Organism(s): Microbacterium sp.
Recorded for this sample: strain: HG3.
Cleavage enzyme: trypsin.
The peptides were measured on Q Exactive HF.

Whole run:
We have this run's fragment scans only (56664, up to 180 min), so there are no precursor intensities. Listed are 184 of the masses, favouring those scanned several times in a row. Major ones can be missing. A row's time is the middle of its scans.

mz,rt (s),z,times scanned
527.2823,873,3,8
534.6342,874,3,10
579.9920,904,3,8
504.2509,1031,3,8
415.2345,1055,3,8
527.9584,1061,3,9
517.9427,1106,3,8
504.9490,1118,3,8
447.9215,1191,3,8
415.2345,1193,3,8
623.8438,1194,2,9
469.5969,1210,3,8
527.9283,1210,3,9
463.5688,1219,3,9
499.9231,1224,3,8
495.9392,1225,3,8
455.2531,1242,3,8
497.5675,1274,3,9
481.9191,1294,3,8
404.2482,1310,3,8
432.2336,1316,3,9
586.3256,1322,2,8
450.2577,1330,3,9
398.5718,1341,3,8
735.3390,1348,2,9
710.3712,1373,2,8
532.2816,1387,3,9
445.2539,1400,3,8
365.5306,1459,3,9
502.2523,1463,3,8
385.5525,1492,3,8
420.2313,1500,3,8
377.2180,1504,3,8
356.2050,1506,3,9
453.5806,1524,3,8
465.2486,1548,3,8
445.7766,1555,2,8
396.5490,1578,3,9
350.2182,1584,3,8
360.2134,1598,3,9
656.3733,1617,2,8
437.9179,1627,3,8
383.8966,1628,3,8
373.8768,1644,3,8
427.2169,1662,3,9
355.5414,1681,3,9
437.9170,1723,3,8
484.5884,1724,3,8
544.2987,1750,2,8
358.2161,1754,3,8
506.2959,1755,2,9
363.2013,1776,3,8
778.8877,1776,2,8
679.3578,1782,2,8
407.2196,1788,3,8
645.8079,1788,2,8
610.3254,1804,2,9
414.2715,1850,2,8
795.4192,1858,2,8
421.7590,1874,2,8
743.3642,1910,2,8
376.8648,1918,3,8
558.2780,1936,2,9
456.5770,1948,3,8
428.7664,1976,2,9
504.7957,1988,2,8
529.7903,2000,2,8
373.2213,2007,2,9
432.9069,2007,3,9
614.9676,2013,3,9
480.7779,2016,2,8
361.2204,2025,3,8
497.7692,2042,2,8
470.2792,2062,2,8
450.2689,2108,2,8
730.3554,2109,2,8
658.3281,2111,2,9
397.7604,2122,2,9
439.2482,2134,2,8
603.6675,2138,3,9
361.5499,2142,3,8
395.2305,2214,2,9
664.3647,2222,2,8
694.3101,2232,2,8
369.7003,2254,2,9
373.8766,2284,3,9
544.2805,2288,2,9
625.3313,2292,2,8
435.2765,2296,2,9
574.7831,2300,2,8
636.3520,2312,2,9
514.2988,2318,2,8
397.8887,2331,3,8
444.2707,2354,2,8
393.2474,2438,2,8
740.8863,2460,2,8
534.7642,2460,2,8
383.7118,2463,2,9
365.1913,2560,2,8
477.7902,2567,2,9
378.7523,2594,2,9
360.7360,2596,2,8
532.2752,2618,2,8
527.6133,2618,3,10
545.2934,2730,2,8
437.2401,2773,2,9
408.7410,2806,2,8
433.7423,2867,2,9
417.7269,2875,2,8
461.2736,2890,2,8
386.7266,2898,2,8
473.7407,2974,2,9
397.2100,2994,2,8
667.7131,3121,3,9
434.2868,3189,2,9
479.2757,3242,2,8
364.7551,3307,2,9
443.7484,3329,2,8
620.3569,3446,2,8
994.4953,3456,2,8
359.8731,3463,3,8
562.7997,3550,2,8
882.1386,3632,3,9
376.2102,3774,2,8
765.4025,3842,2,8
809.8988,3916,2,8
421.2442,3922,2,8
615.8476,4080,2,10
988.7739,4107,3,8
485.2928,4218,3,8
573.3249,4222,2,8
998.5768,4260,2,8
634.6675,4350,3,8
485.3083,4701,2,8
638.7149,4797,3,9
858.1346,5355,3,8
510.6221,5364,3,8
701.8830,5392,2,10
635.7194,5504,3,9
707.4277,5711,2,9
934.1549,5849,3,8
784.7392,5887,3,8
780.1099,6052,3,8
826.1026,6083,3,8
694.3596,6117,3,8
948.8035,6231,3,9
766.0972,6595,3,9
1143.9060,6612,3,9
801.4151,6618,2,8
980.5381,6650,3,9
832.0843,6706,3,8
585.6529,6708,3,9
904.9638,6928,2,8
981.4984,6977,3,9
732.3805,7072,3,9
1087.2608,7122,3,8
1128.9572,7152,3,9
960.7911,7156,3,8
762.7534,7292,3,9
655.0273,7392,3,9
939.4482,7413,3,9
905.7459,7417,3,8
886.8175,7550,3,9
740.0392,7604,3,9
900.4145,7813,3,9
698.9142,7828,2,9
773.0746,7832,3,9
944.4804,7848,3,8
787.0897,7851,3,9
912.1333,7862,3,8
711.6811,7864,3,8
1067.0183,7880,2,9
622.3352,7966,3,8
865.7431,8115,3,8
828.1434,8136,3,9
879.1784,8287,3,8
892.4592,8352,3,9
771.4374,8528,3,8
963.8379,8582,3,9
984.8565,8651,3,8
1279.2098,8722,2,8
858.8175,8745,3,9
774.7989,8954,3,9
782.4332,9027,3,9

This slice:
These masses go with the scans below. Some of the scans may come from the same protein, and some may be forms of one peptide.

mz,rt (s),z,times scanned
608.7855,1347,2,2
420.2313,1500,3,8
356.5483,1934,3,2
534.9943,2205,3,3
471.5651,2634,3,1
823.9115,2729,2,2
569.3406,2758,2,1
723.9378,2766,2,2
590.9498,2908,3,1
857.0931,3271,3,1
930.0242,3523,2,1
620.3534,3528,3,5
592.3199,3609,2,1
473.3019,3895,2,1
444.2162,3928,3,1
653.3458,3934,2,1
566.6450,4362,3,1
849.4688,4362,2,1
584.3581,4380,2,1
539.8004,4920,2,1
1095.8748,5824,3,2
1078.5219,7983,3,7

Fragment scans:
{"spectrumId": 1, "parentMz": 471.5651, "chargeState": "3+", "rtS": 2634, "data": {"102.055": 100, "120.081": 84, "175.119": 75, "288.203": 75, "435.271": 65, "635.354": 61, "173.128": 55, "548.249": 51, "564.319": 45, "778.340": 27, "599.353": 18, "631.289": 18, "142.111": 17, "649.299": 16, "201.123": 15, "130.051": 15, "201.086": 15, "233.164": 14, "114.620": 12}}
Top candidate: RFEDTEAEFIR, probability 99%
Assignments: imm(E) 102.055 | imm(F) 120.081 | y1 175.119 | internal EA 201.086 | y2 288.203 | y3 435.271 | b4 548.249 | y4 564.319 | b5-H2O 631.289 | y5 635.354 | b5 649.299 | b6 778.340

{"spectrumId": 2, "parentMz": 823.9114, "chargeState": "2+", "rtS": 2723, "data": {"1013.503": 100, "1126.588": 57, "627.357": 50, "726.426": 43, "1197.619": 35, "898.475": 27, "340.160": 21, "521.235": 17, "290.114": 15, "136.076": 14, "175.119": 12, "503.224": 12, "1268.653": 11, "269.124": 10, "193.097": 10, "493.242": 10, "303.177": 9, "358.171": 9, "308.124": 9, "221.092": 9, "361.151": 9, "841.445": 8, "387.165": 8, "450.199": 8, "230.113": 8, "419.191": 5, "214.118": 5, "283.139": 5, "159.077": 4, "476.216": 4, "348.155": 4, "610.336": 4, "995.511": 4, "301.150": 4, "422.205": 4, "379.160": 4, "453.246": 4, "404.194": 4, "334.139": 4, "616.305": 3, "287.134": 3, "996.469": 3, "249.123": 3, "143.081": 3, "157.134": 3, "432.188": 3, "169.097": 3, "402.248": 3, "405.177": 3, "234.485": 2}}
Top candidate: unassigned
A peptide near this m/z would explain some peaks: GYSAAAINGDVPQVQR [z=2] - y1 175.119 | b2 221.092 | y2 303.177 | b3 308.124 | b4 379.160 | y3 402.248 | b5 450.199 | b6 521.235 | y5 627.357 | y6 726.426 | y8 898.475

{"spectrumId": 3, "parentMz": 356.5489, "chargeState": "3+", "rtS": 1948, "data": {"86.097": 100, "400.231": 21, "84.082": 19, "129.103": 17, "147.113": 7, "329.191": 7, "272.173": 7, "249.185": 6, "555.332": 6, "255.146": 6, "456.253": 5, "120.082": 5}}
Top candidate: ALRDVLAGPR, probability 99%
Assignments: imm(L/I) 86.097 | y2-NH3 255.146 | y2 272.173 | y3 329.191 | y4 400.231 | b4 456.253 | b5 555.332

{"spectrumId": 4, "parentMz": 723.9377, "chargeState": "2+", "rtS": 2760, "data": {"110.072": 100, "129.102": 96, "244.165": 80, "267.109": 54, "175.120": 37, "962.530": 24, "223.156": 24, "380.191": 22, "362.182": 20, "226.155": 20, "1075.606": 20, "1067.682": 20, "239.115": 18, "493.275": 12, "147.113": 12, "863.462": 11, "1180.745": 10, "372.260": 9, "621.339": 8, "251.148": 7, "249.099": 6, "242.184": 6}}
Top candidate: HEILQLEVLKPK, probability 99%
Source protein: ABC transporter ATP-binding protein (sufC, A0A4Y4BCS2, Microbacterium maritypicum)
Assignments: imm(H) 110.072 | y1-H2O 129.102 | y1 147.113 | y2-H2O 226.155 | a2 239.115 | internal LK 242.184 | y2 244.165 | b2-H2O 249.099 | b2 267.109 | b3-H2O 362.182 | y3 372.260 | b3 380.191 | b4 493.275 | b5 621.339 | b7 863.462 | b8 962.530 | y9 1067.682 | b9 1075.606

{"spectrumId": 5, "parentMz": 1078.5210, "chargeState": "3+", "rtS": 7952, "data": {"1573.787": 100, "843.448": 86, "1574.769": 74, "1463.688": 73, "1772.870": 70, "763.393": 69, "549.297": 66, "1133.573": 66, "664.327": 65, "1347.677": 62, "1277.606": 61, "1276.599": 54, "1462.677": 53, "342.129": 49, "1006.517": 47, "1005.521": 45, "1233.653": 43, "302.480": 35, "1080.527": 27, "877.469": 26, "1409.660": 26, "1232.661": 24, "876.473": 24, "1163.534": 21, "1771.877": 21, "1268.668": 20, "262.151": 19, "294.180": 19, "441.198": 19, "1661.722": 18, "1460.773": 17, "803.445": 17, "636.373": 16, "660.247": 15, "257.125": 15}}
Top candidate: GSDGEDVFLKDIWPTPDEVQEIVDSSISR, probability 90%
Assignments: y2 262.151 | internal PDE 342.129 | internal PDEV 441.198 | y5 549.297 | b7 660.247 | y6 664.327 | y7 763.393 | y8 876.473 | y8 M+1 877.469 | y9 1005.521 | y9 M+1 1006.517 | y10 1133.573 | b11 1163.534 | y11 1232.661 | b12 1276.599 | b12 M+1 1277.606 | b13 1462.677 | b13 M+1 1463.688 | y14 1573.787 | y16 1771.877

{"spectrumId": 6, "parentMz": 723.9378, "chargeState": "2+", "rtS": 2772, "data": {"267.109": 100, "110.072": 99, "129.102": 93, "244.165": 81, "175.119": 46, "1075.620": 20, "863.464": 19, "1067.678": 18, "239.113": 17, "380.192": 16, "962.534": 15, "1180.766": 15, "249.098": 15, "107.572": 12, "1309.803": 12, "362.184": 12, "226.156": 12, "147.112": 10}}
Same precursor as scan 4 and at about the same time. Shared peaks include that scan's b2, b3, b7, b8, b9, y1, y2 and y9.
Top candidate: HEILQLEVLKPK, probability 99%
Source protein: ABC transporter ATP-binding protein (sufC, A0A4Y4BCS2, Microbacterium maritypicum)
Assignments: imm(H) 110.072 | y1-H2O 129.102 | y1 147.112 | y2-H2O 226.156 | a2 239.113 | y2 244.165 | b2-H2O 249.098 | b2 267.109 | b3-H2O 362.184 | b3 380.192 | b7 863.464 | b8 962.534 | y9 1067.678 | b9 1075.620 | y10 1180.766 | y11 1309.803

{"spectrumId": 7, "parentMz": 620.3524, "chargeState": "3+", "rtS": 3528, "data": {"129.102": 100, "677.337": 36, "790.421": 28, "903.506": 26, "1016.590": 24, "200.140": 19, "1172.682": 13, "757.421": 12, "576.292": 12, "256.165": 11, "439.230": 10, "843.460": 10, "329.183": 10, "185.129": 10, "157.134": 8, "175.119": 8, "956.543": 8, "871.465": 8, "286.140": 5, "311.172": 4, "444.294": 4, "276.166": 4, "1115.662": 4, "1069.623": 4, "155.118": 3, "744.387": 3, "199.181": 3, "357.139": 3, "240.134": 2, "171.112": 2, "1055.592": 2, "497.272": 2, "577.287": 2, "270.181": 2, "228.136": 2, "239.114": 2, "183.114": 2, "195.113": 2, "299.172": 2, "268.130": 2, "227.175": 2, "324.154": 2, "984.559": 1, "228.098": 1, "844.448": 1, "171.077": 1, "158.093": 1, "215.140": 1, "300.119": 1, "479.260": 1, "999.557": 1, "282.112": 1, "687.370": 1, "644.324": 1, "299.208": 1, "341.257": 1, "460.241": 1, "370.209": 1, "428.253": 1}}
Top candidate: AKESTGLGVLLITHYTR, probability 99%
Source protein: ABC transporter ATP-binding protein (sufC, A0A4Y4BCS2, Microbacterium maritypicum)
Assignments: y1-NH3 158.093 | internal GL 171.112 | y1 175.119 | b2-NH3 183.114 | internal LL-CO 199.181 | b2 200.140 | internal IT 215.140 | internal LL 227.175 | internal GLG 228.136 | internal TH 239.114 | internal LGV 270.181 | y2 276.166 | b3-H2O 311.172 | b3 329.183 | y3 439.230 | y4 576.292 | y5 677.337 | b7 687.370 | b8 744.387 | y14-NH3++ 757.421 | y6 790.421 | b9 843.460 | y7 903.506 | b10 956.543 | y8-NH3 999.557 | y8 1016.590 | b11 1069.623 | y9 1115.662 | y10 1172.682

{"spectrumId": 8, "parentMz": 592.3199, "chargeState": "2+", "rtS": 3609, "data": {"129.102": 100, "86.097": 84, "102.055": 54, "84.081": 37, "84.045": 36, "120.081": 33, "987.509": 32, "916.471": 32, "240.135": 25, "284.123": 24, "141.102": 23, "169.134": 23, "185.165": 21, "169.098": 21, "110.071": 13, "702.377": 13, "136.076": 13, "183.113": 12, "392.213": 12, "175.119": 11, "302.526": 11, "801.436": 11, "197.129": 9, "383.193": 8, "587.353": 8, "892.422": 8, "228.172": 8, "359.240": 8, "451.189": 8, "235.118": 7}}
Top candidate: VPADVDLDALR, probability 99%
Assignments: imm(L/I) 86.097 | a2 169.134 | y1 175.119 | b2 197.129 | internal PAD 284.123 | y3 359.240 | b4 383.193 | y5 587.353 | y6 702.377 | y7 801.436 | y8 916.471 | y9 987.509

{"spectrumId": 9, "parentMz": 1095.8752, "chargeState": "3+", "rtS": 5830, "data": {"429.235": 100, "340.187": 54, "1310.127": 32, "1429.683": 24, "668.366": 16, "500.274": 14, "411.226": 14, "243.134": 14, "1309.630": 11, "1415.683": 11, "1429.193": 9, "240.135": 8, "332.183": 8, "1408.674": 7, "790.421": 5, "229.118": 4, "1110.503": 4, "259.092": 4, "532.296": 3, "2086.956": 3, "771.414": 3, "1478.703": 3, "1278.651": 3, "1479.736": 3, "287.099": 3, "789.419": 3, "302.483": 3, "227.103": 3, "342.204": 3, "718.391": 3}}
Top candidate: IVEEGGPELADRLENEGYDRFLDPAAPIEA, probability 60%
Source protein: ABC transporter ATP-binding protein (sufC, A0A4Y4BCS2, Microbacterium maritypicum), if the peptide is right
Assignments: internal PE 227.103 | internal VE 229.118 | internal PAA 240.135 | internal EL 243.134 | internal EE 259.092 | y3 332.183 | internal PEL 340.187 | b3 342.204 | y4-H2O 411.226 | y4 429.235 | y5 500.274 | y7 668.366 | b23++ 1309.630 | b23++ M+1 1310.127 | b26++ 1429.193 | b26++ M+1 1429.683 | b19 2086.956

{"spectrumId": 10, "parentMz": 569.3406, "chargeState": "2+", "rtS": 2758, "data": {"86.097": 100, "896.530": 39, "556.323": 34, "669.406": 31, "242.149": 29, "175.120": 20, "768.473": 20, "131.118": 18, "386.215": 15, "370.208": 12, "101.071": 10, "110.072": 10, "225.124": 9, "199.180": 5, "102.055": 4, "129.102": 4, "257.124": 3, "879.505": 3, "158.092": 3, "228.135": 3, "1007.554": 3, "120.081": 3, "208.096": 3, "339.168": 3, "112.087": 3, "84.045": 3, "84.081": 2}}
Top candidate: IQQVLGIGPGR, probability 99%
Assignments: imm(Q-NH3) 84.045 | imm(L/I) 86.097 | imm(Q) 101.071 | imm(R-NH3) 112.087 | y1-NH3 158.092 | y1 175.120 | b2-NH3 225.124 | internal QV 228.135 | b2 242.149 | internal QQ 257.124 | b3 370.208 | y4 386.215 | y6 556.323 | y7 669.406 | y8 768.473 | y9-NH3 879.505 | y9 896.530 | y10-NH3 1007.554

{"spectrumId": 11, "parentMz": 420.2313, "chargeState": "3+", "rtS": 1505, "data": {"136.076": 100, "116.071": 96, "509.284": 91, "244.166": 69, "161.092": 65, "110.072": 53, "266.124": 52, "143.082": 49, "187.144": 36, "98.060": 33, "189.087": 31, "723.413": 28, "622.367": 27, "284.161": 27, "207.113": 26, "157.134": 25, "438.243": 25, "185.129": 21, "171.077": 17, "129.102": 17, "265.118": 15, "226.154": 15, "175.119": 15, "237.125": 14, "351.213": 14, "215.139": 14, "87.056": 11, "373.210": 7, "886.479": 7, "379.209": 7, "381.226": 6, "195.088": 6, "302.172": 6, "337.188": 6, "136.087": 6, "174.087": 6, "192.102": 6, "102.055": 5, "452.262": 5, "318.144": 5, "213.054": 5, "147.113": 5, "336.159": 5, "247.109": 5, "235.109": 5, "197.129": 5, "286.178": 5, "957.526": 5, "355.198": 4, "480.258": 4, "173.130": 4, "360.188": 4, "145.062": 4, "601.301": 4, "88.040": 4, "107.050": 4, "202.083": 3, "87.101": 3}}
Top candidate: STLAYTIAGHPK, probability 99%
Source protein: ABC transporter ATP-binding protein (sufC, A0A4Y4BCS2, Microbacterium maritypicum)
Assignments: imm(H) 110.072 | y1-H2O 129.102 | imm(Y) 136.076 | y1 147.113 | internal LA-CO 157.134 | a2 161.092 | b2-H2O 171.077 | internal LA 185.129 | internal TL-CO 187.144 | b2 189.087 | internal GH 195.088 | internal TL-H2O 197.129 | internal AY-CO 207.113 | internal TL 215.139 | y2-H2O 226.154 | internal AY 235.109 | internal YT-CO 237.125 | y2 244.166 | internal YT-H2O 247.109 | internal YT 265.118 | internal AGH 266.124 | b3-H2O 284.161 | internal TLA 286.178 | b3 302.172 | internal AYT-H2O 318.144 | internal AYT 336.159 | b4-H2O 355.198 | b4 373.210 | internal IAGH 379.209 | y3 381.226 | y4 438.243 | y5 509.284 | y6 622.367 | y7 723.413 | y8 886.479 | y9 957.526

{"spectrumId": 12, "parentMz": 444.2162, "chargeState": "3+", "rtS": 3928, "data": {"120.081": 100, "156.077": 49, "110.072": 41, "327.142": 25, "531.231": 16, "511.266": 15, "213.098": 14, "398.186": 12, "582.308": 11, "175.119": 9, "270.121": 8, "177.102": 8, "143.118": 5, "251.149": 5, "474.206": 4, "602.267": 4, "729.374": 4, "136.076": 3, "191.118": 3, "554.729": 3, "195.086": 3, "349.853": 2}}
Top candidate: HLM[+15.9949]LAFAGFGGGH, probability 99%
Source protein: Succinate dehydrogenase, cytochrome b556 subunit (sdhC, A0ACD4B9J3, Microbacterium maritypicum)
Assignments: imm(H) 110.072 | imm(F) 120.081 | y1 156.077 | y2-H2O 195.086 | y2 213.098 | b2 251.149 | y3 270.121 | y4 327.142 | b3 398.186 | y5 474.206 | b4 511.266 | y6 531.231 | b5 582.308 | y7 602.267 | b6 729.374

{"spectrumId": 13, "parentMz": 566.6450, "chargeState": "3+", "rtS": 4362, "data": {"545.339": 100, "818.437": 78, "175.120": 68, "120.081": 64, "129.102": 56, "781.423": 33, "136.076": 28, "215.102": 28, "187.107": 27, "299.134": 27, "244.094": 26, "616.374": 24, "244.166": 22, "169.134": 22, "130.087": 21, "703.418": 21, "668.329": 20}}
Top candidate: APVNATNIVDSAGTVLR, probability 90%
Assignments: y1 175.120 | internal VD-CO 187.107 | internal VD 215.102 | y5 545.339 | y6 616.374 | b7 668.329 | y7 703.418 | b8 781.423 | y8 818.437

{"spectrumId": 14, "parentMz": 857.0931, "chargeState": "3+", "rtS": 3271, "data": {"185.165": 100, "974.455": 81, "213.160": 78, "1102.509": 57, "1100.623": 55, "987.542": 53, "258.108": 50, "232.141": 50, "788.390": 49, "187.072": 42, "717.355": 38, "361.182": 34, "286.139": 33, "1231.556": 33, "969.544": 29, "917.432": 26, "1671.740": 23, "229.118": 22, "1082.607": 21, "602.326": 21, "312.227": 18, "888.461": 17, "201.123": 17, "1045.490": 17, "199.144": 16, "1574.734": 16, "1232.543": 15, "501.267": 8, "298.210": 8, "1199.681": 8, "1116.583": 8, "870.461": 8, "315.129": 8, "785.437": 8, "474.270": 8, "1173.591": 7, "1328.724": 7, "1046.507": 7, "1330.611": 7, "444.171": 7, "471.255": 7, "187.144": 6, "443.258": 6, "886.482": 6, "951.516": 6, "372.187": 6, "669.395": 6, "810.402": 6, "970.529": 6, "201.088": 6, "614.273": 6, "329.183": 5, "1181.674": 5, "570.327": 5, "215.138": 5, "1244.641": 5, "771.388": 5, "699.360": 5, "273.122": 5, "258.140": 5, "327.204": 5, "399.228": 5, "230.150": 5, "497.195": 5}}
Top candidate: no confident match

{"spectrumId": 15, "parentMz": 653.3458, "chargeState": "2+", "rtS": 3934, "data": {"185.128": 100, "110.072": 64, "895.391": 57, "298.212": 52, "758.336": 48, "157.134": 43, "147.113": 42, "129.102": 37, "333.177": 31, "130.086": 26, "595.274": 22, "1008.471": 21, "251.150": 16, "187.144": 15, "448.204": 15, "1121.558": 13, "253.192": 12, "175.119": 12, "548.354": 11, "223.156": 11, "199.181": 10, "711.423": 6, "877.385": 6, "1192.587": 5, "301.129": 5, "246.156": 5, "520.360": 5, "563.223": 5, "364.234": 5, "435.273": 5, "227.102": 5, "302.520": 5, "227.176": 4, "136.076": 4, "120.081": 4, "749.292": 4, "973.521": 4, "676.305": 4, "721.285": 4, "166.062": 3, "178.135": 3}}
Top candidate: IALLHYFDGEK, probability 99%
Source protein: 50S ribosomal protein L2 (rplB, A0ACD4B3S3, Microbacterium maritypicum)
Assignments: imm(H) 110.072 | imm(F) 120.081 | y1-H2O 129.102 | y1-NH3 130.086 | imm(Y) 136.076 | y1 147.113 | a2 157.134 | b2 185.128 | internal LL-CO 199.181 | internal LH-CO 223.156 | internal LL 227.176 | internal LH 251.150 | b3 298.212 | internal HY 301.129 | y3 333.177 | internal LLH 364.234 | internal ALLH 435.273 | y4 448.204 | a5 520.360 | b5 548.354 | internal HYFD 563.223 | y5 595.274 | b6 711.423 | y6 758.336 | y7-H2O 877.385 | y7 895.391 | b8 973.521 | y8 1008.471 | y9 1121.558 | y10 1192.587

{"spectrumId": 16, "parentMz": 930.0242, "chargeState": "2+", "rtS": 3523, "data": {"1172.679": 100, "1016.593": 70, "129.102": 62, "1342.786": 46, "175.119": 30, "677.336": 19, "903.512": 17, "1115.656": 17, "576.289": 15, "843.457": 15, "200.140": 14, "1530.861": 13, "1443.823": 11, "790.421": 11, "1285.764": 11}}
The same neutral mass as scan 7, in a different charge state and at about the same time. Shared peaks include scan 7's y1, y4, y5, y6, y7, y8, y9 and y10.
Top candidate: AKESTGLGVLLITHYTR, probability 99%
Source protein: ABC transporter ATP-binding protein (sufC, A0A4Y4BCS2, Microbacterium maritypicum)
Assignments: y1 175.119 | b2 200.140 | y4 576.289 | y5 677.336 | y6 790.421 | b9 843.457 | y7 903.512 | y8 1016.593 | y9 1115.656 | y10 1172.679 | y11 1285.764 | y12 1342.786 | y13 1443.823 | y14 1530.861

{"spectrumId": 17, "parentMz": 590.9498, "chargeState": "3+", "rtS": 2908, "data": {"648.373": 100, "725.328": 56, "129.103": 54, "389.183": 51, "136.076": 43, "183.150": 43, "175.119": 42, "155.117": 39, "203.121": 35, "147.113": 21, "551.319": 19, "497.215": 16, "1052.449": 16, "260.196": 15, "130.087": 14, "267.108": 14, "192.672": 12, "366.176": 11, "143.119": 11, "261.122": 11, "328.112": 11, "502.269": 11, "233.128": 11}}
Top candidate: VMEHIDPDDAPYQLK, probability 99%
Assignments: y1-H2O 129.103 | y1-NH3 130.087 | imm(Y) 136.076 | y1 147.113 | a2 203.121 | internal PY-CO 233.128 | y2 260.196 | internal PY 261.122 | internal EH 267.108 | internal DPD 328.112 | internal HID 366.176 | internal PYQ 389.183 | b4 497.215 | internal PYQL 502.269 | y4 551.319 | y5 648.373 | b6 725.328

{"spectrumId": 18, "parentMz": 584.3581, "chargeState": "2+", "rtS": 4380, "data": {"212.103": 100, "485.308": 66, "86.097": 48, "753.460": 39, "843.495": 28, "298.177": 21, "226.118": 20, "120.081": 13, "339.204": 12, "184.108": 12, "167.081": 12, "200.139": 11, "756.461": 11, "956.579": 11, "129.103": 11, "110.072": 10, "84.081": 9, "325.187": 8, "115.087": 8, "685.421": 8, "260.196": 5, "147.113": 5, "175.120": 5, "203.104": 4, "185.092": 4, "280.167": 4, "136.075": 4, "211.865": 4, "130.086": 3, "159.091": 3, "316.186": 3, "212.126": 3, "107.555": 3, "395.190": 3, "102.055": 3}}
Top candidate: TTLVPPLLASR, probability 90%
Source protein: ATP-dependent helicase HrpB (hrpB, A0AAJ5VCH9, Microbacterium maritypicum)
Assignments: imm(L/I) 86.097 | y1 175.120 | b2-H2O 185.092 | b2 203.104 | b3-H2O 298.177 | b3 316.186 | y7 753.460

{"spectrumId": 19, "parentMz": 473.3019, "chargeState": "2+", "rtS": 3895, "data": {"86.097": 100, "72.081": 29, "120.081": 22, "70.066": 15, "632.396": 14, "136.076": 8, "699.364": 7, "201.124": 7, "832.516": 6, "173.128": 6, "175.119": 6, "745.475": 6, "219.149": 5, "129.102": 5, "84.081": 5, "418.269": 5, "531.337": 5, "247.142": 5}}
Top candidate: LSLTISALK, probability 99%
Source protein: Hemolysin family protein (PWF71_10455, A0AAJ5V9T6, Microbacterium maritypicum)
Assignments: imm(K-NH3) 84.081 | imm(L/I) 86.097 | y1-H2O 129.102 | a2 173.128 | b2 201.124 | y4 418.269 | y6 632.396 | y7 745.475 | y8 832.516

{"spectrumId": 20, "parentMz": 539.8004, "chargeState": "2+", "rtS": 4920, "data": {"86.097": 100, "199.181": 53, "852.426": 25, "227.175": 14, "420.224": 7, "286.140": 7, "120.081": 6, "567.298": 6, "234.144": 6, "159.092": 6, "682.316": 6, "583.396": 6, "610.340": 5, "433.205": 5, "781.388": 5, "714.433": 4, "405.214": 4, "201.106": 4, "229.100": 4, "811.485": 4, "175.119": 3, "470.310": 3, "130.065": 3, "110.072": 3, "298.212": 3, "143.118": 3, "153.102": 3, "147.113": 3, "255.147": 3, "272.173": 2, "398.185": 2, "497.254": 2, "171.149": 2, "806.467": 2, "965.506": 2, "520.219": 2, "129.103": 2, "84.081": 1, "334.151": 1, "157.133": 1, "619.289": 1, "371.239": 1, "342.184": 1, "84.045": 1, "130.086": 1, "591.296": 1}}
Top candidate: IIAVDFWSK, probability 99%
Source protein: Succinate dehydrogenase, cytochrome b556 subunit (sdhC, A0ACD4B9J3, Microbacterium maritypicum)
Assignments: imm(K-NH3) 84.081 | imm(L/I) 86.097 | imm(F) 120.081 | y1-H2O 129.103 | y1-NH3 130.086 | y1 147.113 | imm(W) 159.092 | a2 199.181 | b2 227.175 | y2 234.144 | internal AVD 286.140 | b3 298.212 | y3 420.224 | internal AVDF 433.205 | y4 567.298 | y5 682.316 | y6 781.388 | y7 852.426 | y8 965.506

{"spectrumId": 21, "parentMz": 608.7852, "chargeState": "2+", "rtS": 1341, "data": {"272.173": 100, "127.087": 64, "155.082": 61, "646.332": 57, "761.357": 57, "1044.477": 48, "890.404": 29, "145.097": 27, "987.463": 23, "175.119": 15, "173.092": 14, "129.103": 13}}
Top candidate: ATGPEDC[+57.0215]TLPR, probability 99%
Assignments: a2 145.097 | b2-H2O 155.082 | b2 173.092 | y1 175.119 | y2 272.173 | y5 646.332 | y6 761.357 | y7 890.404 | y8 987.463 | y9 1044.477

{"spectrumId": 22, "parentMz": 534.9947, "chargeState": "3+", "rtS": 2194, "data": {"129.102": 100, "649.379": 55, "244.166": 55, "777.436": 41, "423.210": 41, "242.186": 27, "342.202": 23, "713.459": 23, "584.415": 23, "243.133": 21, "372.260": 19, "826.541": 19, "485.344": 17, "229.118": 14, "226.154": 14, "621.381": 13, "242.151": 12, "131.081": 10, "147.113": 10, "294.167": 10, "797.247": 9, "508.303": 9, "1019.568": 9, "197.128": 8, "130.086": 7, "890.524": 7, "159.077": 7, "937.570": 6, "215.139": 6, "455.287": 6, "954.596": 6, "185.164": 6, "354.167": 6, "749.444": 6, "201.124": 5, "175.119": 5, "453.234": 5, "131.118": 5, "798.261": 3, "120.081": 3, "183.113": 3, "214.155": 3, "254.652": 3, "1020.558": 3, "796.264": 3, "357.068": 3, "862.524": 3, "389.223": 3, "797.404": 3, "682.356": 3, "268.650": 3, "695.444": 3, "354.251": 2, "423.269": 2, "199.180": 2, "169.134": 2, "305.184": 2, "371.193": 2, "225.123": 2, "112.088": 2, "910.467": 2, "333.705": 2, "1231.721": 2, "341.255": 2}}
Relative to scan 6, this peptide measures about 156.10 Da heavier. Recurring here: scan 6's y1 and y2. Moved by the same mass: scan 6's b2 to 423.210 (b3 here), b7 to 1019.568 (b8 here), b9 to 1231.721 (b10 here).
Top candidate: RHEILQLEVLKPK, probability 99%
Source protein: ABC transporter ATP-binding protein (sufC, A0A4Y4BCS2, Microbacterium maritypicum)
Assignments: imm(R-NH3) 112.088 | y1-H2O 129.102 | y1-NH3 130.086 | y1 147.113 | internal EV-CO 201.124 | internal LQ-CO 214.155 | internal EI-CO 215.139 | internal EI-H2O 225.123 | y2-H2O 226.154 | internal EV 229.118 | internal LQ 242.151 | internal LK 242.186 | internal EI 243.133 | y2 244.166 | b4++ 268.650 | b2 294.167 | internal VLK 341.255 | internal LEV 342.202 | y3-H2O 354.251 | internal QLE 371.193 | y3 372.260 | b6++ 389.223 | b3 423.210 | internal LEVL 455.287 | y4 485.344 | y5 584.415 | a5 621.381 | b5 649.379 | y6-H2O 695.444 | y6 713.459 | a6 749.444 | b6 777.436 | y7 826.541 | a7 862.524 | b7 890.524 | y8-NH3 937.570 | y8 954.596 | b8 1019.568 | b10 1231.721

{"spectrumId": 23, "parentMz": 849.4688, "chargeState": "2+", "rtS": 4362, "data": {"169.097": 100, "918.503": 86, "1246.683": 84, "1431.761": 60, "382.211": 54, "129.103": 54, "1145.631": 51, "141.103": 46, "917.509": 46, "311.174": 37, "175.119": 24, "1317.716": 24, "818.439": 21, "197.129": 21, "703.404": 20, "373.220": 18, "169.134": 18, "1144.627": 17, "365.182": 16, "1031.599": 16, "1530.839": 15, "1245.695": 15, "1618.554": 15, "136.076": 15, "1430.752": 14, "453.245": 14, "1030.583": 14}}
Same neutral mass as scan 13, at another charge and at about the same time. Shared peaks include scan 13's y1, y7 and y8.
Top candidate: APVNATNIVDSAGTVLR, probability 90%
Assignments: a2 141.103 | b2 169.097 | internal PV-CO 169.134 | y1 175.119 | internal PV 197.129 | b4-NH3 365.182 | b4 382.211 | b5 453.245 | y7 703.404 | y8 818.439 | y9 917.509 | y10 1030.583 | y11 1144.627 | y12 1245.695 | y14 1430.752

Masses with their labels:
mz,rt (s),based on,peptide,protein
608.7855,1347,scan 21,ATGPEDC[+57.0215]TLPR,-
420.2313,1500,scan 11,STLAYTIAGHPK,sufC
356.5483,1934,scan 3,ALRDVLAGPR,-
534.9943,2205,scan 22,RHEILQLEVLKPK,sufC
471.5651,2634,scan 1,RFEDTEAEFIR,-
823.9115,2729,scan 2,unassigned,-
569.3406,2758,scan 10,IQQVLGIGPGR,-
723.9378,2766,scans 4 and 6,HEILQLEVLKPK,sufC
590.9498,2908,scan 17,VMEHIDPDDAPYQLK,-
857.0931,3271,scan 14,unassigned,-
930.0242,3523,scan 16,AKESTGLGVLLITHYTR,sufC
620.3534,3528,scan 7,AKESTGLGVLLITHYTR,sufC
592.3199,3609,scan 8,VPADVDLDALR,-
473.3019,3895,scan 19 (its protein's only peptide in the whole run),LSLTISALK,Hemolysin family protein (A0AAJ5V9T6) (rests on one peptide)
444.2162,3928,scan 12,HLM[+15.9949]LAFAGFGGGH,sdhC
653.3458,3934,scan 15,IALLHYFDGEK,rplB
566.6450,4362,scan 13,APVNATNIVDSAGTVLR,-
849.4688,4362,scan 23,APVNATNIVDSAGTVLR,-
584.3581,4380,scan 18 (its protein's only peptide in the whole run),TTLVPPLLASR,hrpB (rests on one peptide)
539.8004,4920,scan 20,IIAVDFWSK,sdhC
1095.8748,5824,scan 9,IVEEGGPELADRLENEGYDRFLDPAAPIEA (uncertain),"sufC, if the peptide is right"
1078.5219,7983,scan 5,GSDGEDVFLKDIWPTPDEVQEIVDSSISR,-

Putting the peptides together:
- Scans 4, 6, 7, 11, 16 and 22: 4 peptides of ABC transporter ATP-binding protein (sufC, A0A4Y4BCS2, Microbacterium maritypicum). These scans cover residues 47-58, 155-167 and 193-209 of its 256 residues. Scan 9 may belong here too.
- Scans 12 and 20: 2 peptides of Succinate dehydrogenase, cytochrome b556 subunit (sdhC, A0ACD4B9J3, Microbacterium maritypicum). These scans cover residues 97-105 and 132-144 of its 144 residues.